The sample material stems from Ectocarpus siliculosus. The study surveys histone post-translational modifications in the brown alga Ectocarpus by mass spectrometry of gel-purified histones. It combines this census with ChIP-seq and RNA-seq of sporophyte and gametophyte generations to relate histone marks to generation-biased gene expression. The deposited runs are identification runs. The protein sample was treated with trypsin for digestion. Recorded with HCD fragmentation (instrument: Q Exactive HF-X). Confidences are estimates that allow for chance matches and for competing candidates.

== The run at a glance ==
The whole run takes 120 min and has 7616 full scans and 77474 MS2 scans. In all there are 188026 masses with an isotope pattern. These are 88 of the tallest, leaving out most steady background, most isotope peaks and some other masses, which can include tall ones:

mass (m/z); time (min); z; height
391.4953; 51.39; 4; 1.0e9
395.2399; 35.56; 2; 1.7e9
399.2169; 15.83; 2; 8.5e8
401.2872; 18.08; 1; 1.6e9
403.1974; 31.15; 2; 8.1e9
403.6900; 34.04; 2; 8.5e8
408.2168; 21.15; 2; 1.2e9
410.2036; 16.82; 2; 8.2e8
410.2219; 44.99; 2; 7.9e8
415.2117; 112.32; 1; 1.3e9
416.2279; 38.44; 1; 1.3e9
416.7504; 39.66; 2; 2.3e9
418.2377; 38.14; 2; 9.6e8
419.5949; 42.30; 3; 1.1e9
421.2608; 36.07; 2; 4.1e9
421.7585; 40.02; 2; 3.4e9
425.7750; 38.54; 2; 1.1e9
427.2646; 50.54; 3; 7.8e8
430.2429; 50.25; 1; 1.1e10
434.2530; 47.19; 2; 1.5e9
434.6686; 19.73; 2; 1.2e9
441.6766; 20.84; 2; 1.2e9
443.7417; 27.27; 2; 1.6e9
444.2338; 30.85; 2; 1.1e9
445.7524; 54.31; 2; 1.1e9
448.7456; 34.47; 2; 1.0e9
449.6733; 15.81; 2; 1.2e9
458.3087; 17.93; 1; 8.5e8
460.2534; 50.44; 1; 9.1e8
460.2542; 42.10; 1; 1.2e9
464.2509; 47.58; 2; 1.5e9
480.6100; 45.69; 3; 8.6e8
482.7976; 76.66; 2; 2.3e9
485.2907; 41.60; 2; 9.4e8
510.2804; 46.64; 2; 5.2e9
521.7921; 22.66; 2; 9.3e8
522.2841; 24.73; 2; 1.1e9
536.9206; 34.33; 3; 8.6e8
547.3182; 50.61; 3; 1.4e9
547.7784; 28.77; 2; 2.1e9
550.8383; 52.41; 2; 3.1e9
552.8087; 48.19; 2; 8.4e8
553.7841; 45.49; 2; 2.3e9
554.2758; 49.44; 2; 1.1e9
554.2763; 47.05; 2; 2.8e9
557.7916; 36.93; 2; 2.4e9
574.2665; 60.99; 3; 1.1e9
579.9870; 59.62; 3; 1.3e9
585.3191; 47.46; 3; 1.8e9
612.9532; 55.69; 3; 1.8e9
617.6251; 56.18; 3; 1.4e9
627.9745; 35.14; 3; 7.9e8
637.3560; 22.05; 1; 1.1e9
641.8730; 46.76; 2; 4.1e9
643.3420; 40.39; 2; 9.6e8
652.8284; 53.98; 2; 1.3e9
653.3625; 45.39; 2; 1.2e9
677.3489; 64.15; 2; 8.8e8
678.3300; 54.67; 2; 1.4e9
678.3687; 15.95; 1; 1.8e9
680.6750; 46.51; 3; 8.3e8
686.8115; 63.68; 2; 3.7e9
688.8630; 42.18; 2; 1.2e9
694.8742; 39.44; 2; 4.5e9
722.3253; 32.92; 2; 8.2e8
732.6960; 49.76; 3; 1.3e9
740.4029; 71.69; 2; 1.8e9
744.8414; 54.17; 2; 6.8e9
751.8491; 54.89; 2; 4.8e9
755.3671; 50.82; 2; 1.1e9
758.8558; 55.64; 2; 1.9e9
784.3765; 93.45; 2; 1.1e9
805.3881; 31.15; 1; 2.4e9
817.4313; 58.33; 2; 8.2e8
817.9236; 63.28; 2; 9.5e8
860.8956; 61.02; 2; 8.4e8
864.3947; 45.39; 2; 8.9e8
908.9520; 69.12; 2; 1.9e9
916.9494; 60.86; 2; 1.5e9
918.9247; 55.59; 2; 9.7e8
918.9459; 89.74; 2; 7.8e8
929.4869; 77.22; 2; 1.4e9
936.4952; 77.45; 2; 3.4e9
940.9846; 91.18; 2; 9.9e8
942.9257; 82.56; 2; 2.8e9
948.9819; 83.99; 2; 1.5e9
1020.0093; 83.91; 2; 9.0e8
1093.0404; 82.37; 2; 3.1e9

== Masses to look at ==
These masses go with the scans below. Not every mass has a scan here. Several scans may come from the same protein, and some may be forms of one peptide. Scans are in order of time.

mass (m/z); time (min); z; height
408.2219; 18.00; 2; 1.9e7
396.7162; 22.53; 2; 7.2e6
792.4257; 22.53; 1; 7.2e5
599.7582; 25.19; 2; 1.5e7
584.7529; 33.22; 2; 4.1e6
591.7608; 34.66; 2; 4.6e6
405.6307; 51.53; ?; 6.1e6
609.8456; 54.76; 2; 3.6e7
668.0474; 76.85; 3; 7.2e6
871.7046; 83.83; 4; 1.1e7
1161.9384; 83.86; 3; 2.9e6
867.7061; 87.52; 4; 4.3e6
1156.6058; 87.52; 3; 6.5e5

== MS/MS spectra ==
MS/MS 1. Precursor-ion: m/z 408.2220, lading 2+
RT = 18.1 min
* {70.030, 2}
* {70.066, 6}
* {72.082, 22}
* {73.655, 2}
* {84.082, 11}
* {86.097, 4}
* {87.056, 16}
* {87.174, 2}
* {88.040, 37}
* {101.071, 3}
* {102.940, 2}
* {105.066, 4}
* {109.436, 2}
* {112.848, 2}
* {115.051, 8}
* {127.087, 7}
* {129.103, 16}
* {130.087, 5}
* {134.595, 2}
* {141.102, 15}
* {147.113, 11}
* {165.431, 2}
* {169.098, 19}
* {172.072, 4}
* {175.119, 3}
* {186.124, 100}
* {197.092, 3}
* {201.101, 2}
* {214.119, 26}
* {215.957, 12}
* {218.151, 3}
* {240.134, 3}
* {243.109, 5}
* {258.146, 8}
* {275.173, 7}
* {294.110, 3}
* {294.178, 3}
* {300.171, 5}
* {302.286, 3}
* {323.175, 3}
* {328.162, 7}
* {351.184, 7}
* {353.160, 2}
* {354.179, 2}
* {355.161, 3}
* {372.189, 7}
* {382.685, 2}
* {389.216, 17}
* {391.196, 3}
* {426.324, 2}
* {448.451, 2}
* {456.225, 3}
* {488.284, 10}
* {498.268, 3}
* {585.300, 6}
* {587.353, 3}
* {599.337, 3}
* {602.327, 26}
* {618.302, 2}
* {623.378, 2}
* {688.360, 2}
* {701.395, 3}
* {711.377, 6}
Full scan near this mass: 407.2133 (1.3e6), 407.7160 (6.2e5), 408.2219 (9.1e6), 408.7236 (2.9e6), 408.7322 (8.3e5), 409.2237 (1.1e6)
Annotation:
y1 +K 147.113
y2 +Q 275.173
y3 +N 389.216
y4 +V 488.284
y5 +N 602.327
y6 +V 701.395
b2 +NV 214.119
b3 +N 328.162
y1-H2O 129.103
y1-NH3 130.087
y2-NH3 258.146
y3-NH3 372.189
y5-NH3 585.300
b2-NH3 197.092
a1 87.056
a2 186.124
a3 300.171
int NQ 243.109
int NVNQ 456.225
imm(V) 72.082
imm(K-NH3) 84.082
imm(Q) 101.071
Peptide: NVNVNQK - 0.99

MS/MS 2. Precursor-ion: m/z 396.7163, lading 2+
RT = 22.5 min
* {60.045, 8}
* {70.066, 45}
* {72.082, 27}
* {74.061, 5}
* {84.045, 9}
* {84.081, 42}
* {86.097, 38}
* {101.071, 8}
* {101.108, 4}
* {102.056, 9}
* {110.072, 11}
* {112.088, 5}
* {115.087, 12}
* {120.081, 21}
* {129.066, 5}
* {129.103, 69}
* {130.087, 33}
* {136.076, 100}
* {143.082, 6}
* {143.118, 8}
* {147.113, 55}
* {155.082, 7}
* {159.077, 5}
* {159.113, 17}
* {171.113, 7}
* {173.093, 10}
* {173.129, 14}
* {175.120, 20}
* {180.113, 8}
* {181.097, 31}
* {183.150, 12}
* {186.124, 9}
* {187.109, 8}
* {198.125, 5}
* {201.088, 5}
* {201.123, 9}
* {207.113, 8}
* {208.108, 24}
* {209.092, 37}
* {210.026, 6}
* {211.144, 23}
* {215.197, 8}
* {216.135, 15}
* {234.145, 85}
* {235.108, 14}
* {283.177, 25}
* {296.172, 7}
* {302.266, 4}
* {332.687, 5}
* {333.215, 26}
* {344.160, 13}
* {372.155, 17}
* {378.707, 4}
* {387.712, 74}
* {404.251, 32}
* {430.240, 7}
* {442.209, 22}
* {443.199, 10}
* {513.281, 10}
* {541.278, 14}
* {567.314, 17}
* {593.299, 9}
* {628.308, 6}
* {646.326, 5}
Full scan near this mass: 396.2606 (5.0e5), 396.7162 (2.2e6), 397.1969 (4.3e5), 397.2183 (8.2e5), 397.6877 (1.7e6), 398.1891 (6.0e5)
Annotation:
y1 +K 147.113
y2 +S 234.145
y3 +V 333.215
y4 +A 404.251
y5 +Y 567.314
y6 2+ +P 332.687
b6 646.326
y1-H2O 129.103
y1-NH3 130.087
y2-H2O 216.135
b2-H2O 208.108
b2-NH3 209.092
b3-NH3 372.155
b4-H2O 442.209
b5-H2O 541.278
b6-H2O 628.308
a1 101.071
a2 198.125
precursor-H2O 2+ 387.712
int AV-CO 143.118
int VS-CO 159.113
int AV 171.113
int VS 187.109
int YA-CO 207.113
int YA 235.108
imm(S) 60.045
imm(P) 70.066
imm(V) 72.082
imm(Q-NH3) 84.045
imm(K-NH3) 84.081
imm(K) 101.108
imm(Y) 136.076
Peptide: QPYAVSK - 0.99

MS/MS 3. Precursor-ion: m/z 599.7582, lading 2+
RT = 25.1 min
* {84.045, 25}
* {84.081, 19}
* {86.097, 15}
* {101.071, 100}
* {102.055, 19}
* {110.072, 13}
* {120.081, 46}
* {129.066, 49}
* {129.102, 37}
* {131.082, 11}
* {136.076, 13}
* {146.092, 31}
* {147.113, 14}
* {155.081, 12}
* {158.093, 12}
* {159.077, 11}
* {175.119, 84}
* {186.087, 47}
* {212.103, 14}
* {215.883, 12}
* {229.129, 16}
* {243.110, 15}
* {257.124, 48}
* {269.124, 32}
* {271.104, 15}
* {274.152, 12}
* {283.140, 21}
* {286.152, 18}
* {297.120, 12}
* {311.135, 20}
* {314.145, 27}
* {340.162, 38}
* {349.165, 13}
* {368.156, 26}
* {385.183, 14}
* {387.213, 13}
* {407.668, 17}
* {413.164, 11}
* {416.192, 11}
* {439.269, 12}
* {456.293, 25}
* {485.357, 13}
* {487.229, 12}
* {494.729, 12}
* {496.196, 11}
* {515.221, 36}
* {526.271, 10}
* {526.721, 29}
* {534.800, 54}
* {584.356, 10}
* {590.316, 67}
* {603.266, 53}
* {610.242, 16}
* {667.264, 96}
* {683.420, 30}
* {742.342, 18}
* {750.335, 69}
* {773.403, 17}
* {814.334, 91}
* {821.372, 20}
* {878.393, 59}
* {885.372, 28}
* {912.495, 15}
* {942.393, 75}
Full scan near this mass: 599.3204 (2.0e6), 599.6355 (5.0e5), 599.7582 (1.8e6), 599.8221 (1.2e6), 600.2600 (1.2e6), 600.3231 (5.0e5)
Annotation:
y1 +R 175.119
y2 +C[Propionamide] 349.165
y3 +M[Oxidation] 496.196
y4 +N 610.242
y5 +G 667.264
y6 +F 814.334
y6 2+ 407.668
y7 +A 885.372
y8 +G 942.393
b2 +AG 129.066
b3 +Q 257.124
b4 +G 314.145
b5 +A 385.183
y1-NH3 158.093
y5-CH4SO 603.266
y6-CH4SO 750.335
y7-CH4SO 821.372
y8-CH4SO 878.393
b4-NH3 297.120
b5-NH3 368.156
b6-NH3 515.221
a2 101.071
a3 229.129
a4 286.152
int GQ 186.087
int GQG 243.110
imm(Q-NH3) 84.045
imm(F) 120.081
Peptide: AGQGAFGNM[Oxidation]C[Propionamide]R - 0.90

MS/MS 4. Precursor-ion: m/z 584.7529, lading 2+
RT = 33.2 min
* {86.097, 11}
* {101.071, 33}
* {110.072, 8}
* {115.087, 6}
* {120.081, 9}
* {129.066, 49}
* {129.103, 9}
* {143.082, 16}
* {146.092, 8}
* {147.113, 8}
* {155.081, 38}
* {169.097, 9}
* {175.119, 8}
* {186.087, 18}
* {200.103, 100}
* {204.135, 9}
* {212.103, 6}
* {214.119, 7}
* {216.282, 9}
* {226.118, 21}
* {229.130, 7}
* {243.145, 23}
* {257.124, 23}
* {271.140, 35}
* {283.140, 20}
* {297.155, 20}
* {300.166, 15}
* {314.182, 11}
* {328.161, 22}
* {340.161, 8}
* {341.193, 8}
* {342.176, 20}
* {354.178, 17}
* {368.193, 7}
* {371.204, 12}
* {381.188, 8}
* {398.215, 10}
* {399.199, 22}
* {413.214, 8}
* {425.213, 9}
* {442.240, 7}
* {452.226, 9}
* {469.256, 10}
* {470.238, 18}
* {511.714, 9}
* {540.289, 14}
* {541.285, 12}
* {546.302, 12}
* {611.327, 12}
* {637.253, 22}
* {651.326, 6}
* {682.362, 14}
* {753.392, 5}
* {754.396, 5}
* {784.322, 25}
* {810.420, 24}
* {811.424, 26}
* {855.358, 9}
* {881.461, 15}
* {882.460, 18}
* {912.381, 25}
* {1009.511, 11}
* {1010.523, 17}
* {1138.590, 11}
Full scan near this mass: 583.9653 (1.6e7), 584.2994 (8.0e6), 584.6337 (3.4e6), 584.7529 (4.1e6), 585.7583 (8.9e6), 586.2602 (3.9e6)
Relative to scan 3, this peptide measures about 30.01 Da lighter. The peaks in common include scan 3's b2, b3 and y1. Shifted by that mass: scan 3's y5 to 637.253, y6 to 784.322, y7 to 855.358, y8 to 912.381.
Annotation:
y1 +R 175.119
y5 637.253
y6 +F 784.322
y7 +A 855.358
y8 +G 912.381
b2 +AG 129.066
b3 +Q 257.124
a2 101.071
a3 229.130
imm(F) 120.081
Peptide: AGQGAFGNMC[Carbamidomethyl]R - 0.99

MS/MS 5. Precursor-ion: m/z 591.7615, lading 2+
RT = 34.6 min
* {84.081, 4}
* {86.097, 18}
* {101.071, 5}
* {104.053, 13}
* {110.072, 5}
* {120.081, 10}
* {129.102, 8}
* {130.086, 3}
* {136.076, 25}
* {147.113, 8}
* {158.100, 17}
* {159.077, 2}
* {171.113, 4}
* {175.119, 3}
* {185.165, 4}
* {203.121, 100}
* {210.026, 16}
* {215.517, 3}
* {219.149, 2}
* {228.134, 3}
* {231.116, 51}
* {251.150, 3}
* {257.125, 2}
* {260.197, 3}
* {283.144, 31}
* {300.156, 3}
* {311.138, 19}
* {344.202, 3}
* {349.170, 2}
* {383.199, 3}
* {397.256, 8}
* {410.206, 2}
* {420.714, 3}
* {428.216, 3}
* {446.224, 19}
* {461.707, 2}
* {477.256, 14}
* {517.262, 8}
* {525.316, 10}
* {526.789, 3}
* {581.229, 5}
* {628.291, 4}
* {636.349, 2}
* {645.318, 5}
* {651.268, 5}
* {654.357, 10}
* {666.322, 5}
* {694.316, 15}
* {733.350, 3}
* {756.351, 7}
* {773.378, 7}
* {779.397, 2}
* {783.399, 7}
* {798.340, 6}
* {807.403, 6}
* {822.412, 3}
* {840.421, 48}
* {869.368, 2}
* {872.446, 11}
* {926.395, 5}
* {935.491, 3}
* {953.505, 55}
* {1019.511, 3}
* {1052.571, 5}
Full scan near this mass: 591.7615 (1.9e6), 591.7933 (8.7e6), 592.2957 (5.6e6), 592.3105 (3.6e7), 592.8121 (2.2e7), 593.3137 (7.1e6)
Annotation:
y1 +R 175.119
y2 +C[Propionamide] 349.170
y5 +GNM 651.268
y6 +F 798.340
y7 +A 869.368
y8 +G 926.395
b3 +AGQ 257.125
a2 101.071
imm(M) 104.053
imm(F) 120.081
Peptide: AGQGAFGNMC[Propionamide]R - 0.40

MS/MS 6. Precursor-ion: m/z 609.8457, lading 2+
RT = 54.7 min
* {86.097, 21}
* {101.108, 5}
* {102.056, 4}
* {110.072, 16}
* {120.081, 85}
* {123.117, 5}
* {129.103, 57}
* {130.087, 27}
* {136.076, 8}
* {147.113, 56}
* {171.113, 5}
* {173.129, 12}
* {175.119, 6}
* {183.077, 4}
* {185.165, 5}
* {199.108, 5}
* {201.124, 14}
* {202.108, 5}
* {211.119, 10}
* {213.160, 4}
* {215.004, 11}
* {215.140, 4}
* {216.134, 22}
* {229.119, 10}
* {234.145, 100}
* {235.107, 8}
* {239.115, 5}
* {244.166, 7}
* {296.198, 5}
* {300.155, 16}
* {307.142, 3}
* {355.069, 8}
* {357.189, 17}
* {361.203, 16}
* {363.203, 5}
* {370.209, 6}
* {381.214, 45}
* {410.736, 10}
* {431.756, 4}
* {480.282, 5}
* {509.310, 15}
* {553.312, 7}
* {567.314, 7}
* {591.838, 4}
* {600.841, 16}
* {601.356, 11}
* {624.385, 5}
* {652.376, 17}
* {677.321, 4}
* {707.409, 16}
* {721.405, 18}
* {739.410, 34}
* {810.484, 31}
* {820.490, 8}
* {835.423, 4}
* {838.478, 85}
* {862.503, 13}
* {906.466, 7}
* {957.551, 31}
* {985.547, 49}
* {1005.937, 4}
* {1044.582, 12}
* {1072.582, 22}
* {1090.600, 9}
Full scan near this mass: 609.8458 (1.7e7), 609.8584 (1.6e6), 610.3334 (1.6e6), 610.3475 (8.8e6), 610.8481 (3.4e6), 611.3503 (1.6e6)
Annotation:
y1 +K 147.113
y2 +S 234.145
y3 +F 381.214
y4 +V 480.282
y5 +S 567.314
y8 +PVV 862.503
y8 2+ 431.756
b3 +[Acetyl]-SAR 357.189
b5 +PV 553.312
b6 +V 652.376
b7 +S 739.410
b7 2+ 370.209
b8 +V 838.478
b9 +F 985.547
b10 +S 1072.582
y1-H2O 129.103
y1-NH3 130.087
y2-H2O 216.134
y3-H2O 363.203
b2-H2O 183.077
b7-H2O 721.405
b7-H2O 2+ 361.203
b8-H2O 2+ 410.736
a1 102.056
a6 624.385
a8 810.484
a9 957.551
a10 1044.582
precursor-H2O 2+ 600.841
int FS 235.107
int PVV 296.198
imm(K) 101.108
imm(F) 120.081
Peptide: [Acetyl]-SARPVVSVFSK - 0.99

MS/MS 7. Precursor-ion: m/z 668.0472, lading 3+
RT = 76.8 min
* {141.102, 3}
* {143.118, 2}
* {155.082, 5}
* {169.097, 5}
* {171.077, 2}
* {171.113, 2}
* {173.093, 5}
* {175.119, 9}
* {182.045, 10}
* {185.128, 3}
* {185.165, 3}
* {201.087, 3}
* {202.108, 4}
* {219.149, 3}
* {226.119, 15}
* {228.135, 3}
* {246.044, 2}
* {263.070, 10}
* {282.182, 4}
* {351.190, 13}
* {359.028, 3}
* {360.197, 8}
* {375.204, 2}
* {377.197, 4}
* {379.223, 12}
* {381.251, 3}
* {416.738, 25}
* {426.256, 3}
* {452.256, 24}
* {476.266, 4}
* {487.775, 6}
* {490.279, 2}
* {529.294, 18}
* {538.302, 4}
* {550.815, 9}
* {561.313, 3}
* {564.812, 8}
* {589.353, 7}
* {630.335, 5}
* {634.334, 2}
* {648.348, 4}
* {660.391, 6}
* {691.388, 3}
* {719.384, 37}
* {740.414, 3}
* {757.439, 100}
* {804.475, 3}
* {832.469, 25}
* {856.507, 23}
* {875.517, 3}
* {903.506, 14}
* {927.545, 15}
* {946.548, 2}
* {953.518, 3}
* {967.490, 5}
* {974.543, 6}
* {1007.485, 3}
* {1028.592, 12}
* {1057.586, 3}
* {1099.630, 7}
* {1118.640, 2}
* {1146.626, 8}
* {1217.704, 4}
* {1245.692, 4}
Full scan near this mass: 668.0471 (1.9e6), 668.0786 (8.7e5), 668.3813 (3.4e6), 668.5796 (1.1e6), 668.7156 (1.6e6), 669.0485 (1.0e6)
Annotation:
y1 +R 175.119
y3 +MA 377.197
y4 +V 476.266
y5 +L 589.353
y6 +A 660.391
y7 +P 757.439
y7 2+ 379.223
y8 +V 856.507
y9 +A 927.545
y10 +T 1028.592
y11 +A 1099.630
b4 490.279
b5 +A 561.313
b6 +S 648.348
b7 +A 719.384
b7 2+ 360.197
b8 +L 832.469
b8 2+ 416.738
b9 +A 903.506
b9 2+ 452.256
b10 +A 974.543
b10 2+ 487.775
b11 2+ +T 538.302
b12 +A 1146.626
b13 +V 1245.692
y7-NH3 740.414
b6-H2O 630.335
b7-H2O 2+ 351.190
b11-H2O 1057.586
b11-H2O 2+ 529.294
b12-H2O 2+ 564.812
b17-H2O 2+ 804.475
a7 691.388
a10 946.548
a12 1118.640
a13 1217.704
int PA-CO 141.102
int AV-CO 143.118
int AT-H2O 155.082
int PA 169.097
int AV 171.113
int AT 173.093
int AL 185.128
int PAL 282.182
int VPAL 381.251
Peptide: RYAVASALAATAVPALVMAR - 0.99

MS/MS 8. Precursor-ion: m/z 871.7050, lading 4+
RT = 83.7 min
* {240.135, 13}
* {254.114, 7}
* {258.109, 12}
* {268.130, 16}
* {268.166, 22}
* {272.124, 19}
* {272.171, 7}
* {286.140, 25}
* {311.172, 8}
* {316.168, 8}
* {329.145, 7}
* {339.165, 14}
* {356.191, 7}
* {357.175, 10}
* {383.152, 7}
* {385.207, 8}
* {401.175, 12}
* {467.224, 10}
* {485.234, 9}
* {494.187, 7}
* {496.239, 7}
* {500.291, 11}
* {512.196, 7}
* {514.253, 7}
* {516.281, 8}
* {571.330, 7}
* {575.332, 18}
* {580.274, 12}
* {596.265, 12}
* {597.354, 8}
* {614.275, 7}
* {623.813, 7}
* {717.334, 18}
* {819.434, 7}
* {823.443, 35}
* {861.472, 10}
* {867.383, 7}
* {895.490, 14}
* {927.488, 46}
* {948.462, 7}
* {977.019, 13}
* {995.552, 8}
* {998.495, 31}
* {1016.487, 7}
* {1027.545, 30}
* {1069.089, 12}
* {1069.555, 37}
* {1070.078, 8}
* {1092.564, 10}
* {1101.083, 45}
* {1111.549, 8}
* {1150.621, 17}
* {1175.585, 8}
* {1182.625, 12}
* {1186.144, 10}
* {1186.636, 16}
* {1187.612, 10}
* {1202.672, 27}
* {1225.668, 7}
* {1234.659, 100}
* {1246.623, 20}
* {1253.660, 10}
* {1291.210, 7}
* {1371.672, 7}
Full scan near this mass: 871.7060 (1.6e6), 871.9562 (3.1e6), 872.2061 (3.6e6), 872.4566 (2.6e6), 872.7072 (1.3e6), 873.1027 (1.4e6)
Annotation:
y5 580.274
y6 +H 717.334
y16 2+ 927.488
y17 2+ +V 977.019
y18 2+ +T 1027.545
y19 2+ +F 1101.083
y20 2+ +V 1150.621
y21 2+ +A 1186.144
y22 2+ +P 1234.659
y22 3+ 823.443
y23 2+ +L 1291.210
b3 +EGV 286.140
b4 +A 357.175
b5 +Q 485.234
b6 +E 614.275
b10 1016.487
y5-CH4SO 516.281
y16-CH4SO 2+ 895.490
y18-CH4SO 2+ 995.552
y19-NH3 2+ 1092.564
y22-H2O 2+ 1225.668
b3-H2O 268.130
b4-H2O 339.165
b5-H2O 467.224
b6-H2O 596.265
int QE 258.109
int PAV 268.166
int AQE 329.145
int GVAQ 356.191
y21 2+ 13C 1186.636
Peptide: EGVAQESTTLPAVFTVPIRPDVVNFVHTNM[Oxidation]AK - 0.90

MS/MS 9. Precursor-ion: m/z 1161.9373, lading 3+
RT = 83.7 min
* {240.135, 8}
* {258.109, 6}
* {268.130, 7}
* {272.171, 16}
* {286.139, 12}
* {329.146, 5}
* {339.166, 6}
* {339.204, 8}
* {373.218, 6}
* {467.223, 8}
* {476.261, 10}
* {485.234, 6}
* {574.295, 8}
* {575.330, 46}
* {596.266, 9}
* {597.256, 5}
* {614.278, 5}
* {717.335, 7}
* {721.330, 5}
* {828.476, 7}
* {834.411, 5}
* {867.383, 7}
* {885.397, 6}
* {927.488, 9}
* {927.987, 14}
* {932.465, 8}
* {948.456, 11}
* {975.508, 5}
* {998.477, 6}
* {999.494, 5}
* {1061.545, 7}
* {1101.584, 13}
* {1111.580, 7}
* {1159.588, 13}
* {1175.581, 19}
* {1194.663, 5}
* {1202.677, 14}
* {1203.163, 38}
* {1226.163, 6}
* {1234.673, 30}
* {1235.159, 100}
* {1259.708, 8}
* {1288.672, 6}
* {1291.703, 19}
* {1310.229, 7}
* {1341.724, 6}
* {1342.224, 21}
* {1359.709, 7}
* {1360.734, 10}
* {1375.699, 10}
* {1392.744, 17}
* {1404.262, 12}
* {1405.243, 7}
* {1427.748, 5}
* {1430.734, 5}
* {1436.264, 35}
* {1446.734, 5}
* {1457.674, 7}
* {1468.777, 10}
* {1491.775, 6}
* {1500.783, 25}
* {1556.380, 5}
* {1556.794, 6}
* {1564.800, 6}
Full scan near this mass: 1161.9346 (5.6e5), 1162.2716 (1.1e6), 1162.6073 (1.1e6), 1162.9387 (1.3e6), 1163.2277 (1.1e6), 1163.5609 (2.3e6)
The same neutral mass as scan 8, at another charge and at about the same time. Shared peaks include that scan's b3, b5, b6, y6 and y16 2+.
Annotation:
y6 717.335
y16 2+ 927.488
y24 2+ 1341.724
b3 +EGV 286.139
b5 +AQ 485.234
b6 +E 614.278
y27-NH3 2+ 1491.775
b3-H2O 268.130
b4-H2O 339.166
b5-H2O 467.223
b6-H2O 596.266
b6-NH3 597.256
b9-H2O 885.397
b10-H2O 998.477
y16 2+ 13C 927.987
Peptide: EGVAQESTTLPAVFTVPIRPDVVNFVHTNM[Oxidation]AK - 0.90

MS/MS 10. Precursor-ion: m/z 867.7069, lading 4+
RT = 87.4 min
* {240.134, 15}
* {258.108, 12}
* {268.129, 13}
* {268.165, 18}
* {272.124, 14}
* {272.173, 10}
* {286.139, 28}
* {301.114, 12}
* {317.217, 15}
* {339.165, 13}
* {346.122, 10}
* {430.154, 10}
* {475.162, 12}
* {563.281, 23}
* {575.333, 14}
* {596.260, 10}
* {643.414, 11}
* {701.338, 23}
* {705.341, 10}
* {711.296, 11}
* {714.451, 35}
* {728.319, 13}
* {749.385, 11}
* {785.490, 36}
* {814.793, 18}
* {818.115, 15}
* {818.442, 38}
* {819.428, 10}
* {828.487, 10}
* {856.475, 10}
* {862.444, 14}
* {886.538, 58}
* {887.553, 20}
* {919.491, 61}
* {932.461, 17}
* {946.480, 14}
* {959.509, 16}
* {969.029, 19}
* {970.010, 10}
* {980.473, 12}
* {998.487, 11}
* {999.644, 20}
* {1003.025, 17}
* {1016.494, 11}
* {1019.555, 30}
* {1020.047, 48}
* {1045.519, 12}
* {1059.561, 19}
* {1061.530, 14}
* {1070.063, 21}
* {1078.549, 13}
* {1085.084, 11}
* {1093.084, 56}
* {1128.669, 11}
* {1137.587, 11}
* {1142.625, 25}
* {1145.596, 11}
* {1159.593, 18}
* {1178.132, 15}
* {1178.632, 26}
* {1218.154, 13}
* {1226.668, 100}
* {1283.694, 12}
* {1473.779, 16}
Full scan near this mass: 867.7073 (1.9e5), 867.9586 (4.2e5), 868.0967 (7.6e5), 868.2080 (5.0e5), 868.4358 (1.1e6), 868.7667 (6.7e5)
Against scan 9, the neutral mass is about 15.99 Da lighter. Shared peaks include scan 9's b3. Shifted by that mass, divided by the ion's charge: scan 9's y6 to 701.338, y16 2+ to 919.491.
Annotation:
y6 701.338
y9 +NFV 1061.530
y16 2+ 919.491
y17 2+ +V 969.029
y18 2+ +T 1019.555
y19 2+ +F 1093.084
y20 2+ +V 1142.625
y21 2+ +A 1178.132
y22 2+ +P 1226.668
y22 3+ 818.115
b3 +EGV 286.139
b10 1016.494
y15-NH3 2+ 862.444
y22-NH3 2+ 1218.154
b3-H2O 268.129
b4-H2O 339.165
b6-H2O 596.260
b10-H2O 998.487
b22-H2O 2+ 1145.596
int PAV 268.165
y22 3+ 13C 818.442
y18 2+ 13C 1020.047
y21 2+ 13C 1178.632
Peptide: EGVAQESTTLPAVFTVPIRPDVVNFVHTNMAK - 0.90
Probable second peptide in the scan: HVPAAVPGVMFLSGGM[Oxidation]SEEEASINLNLMNSTPR (4+), giving y2 272.173, b6 575.333, y6 705.341, y8 932.461, y10 1159.593

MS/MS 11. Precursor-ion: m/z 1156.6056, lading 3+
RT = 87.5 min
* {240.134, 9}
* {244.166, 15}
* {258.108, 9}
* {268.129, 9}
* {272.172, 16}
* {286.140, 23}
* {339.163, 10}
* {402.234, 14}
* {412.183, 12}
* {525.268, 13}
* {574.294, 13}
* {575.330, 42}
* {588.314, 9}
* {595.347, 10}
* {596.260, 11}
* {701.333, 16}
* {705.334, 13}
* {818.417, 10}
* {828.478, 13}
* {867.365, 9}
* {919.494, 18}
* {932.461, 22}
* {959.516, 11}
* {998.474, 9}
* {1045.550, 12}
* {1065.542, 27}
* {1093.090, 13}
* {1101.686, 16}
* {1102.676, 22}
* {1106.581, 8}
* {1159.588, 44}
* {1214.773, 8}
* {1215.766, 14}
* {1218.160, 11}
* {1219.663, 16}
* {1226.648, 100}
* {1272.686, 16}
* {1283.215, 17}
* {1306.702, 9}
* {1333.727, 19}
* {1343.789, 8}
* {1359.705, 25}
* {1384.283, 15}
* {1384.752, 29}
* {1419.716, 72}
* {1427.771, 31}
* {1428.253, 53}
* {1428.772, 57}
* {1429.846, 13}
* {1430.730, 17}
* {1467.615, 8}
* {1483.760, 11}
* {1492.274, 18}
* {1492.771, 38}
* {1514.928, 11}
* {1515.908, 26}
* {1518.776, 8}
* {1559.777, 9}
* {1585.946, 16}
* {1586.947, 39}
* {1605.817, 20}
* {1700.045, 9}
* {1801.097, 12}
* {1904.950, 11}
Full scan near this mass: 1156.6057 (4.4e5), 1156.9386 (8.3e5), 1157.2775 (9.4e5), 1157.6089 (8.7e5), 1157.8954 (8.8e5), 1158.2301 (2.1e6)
Same neutral mass as scan 10, in a different charge state and at about the same time. Shared peaks include scan 10's b3, y6, y16 2+, y19 2+ and y22 2+.
Annotation:
y6 701.333
y16 2+ 919.494
y19 2+ +FTV 1093.090
y22 2+ +PAV 1226.648
y23 2+ +L 1283.215
y24 2+ +T 1333.727
y26 2+ +ST 1427.771
y27 2+ +E 1492.274
b3 +EGV 286.140
b14 1430.730
y22-NH3 2+ 1218.160
y27-NH3 2+ 1483.760
b3-H2O 268.129
b4-H2O 339.163
b6-H2O 596.260
b10-H2O 998.474
int PDVVN 525.268
y27 2+ 13C 1492.771
Peptide: EGVAQESTTLPAVFTVPIRPDVVNFVHTNMAK - 0.90

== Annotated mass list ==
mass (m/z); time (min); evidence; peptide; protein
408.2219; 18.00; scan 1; NVNVNQK; Large ribosomal subunit protein uL4 C-terminal domain-containing protein (D7G1N6)
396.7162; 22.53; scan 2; QPYAVSK; Large ribosomal subunit protein uL4 C-terminal domain-containing protein (D7G1N6)
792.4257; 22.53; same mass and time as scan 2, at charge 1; QPYAVSK; Large ribosomal subunit protein uL4 C-terminal domain-containing protein (D7G1N6)
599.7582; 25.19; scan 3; AGQGAFGNM[Oxidation]C[Propionamide]R; Large ribosomal subunit protein uL4 C-terminal domain-containing protein (D7G1N6)
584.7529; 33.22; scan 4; AGQGAFGNMC[Carbamidomethyl]R; Large ribosomal subunit protein uL4 C-terminal domain-containing protein (D7G1N6)
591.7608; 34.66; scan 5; AGQGAFGNMC[Propionamide]R (only a guess); Large ribosomal subunit protein uL4 C-terminal domain-containing protein (D7G1N6), if the peptide is right
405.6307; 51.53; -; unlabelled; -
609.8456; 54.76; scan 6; [Acetyl]-SARPVVSVFSK; Large ribosomal subunit protein uL4 C-terminal domain-containing protein (D7G1N6)
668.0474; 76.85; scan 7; RYAVASALAATAVPALVMAR; Large ribosomal subunit protein uL4 C-terminal domain-containing protein (D7G1N6)
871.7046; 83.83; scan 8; EGVAQESTTLPAVFTVPIRPDVVNFVHTNM[Oxidation]AK; Large ribosomal subunit protein uL4 C-terminal domain-containing protein (D7G1N6)
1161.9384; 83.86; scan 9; EGVAQESTTLPAVFTVPIRPDVVNFVHTNM[Oxidation]AK; Large ribosomal subunit protein uL4 C-terminal domain-containing protein (D7G1N6)
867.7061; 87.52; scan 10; EGVAQESTTLPAVFTVPIRPDVVNFVHTNMAK; Large ribosomal subunit protein uL4 C-terminal domain-containing protein (D7G1N6)
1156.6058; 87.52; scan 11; EGVAQESTTLPAVFTVPIRPDVVNFVHTNMAK; Large ribosomal subunit protein uL4 C-terminal domain-containing protein (D7G1N6)

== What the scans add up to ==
- Scans 1, 2, 3, 4, 6, 7, 8, 9, 10 and 11: 6 peptides of Large ribosomal subunit protein uL4 C-terminal domain-containing protein (Esi_0454_0002, D7G1N6). These scans cover residues 2-44, 48-54, 85-95 and 112-138 of its 379 residues. Scan 5 may belong here too.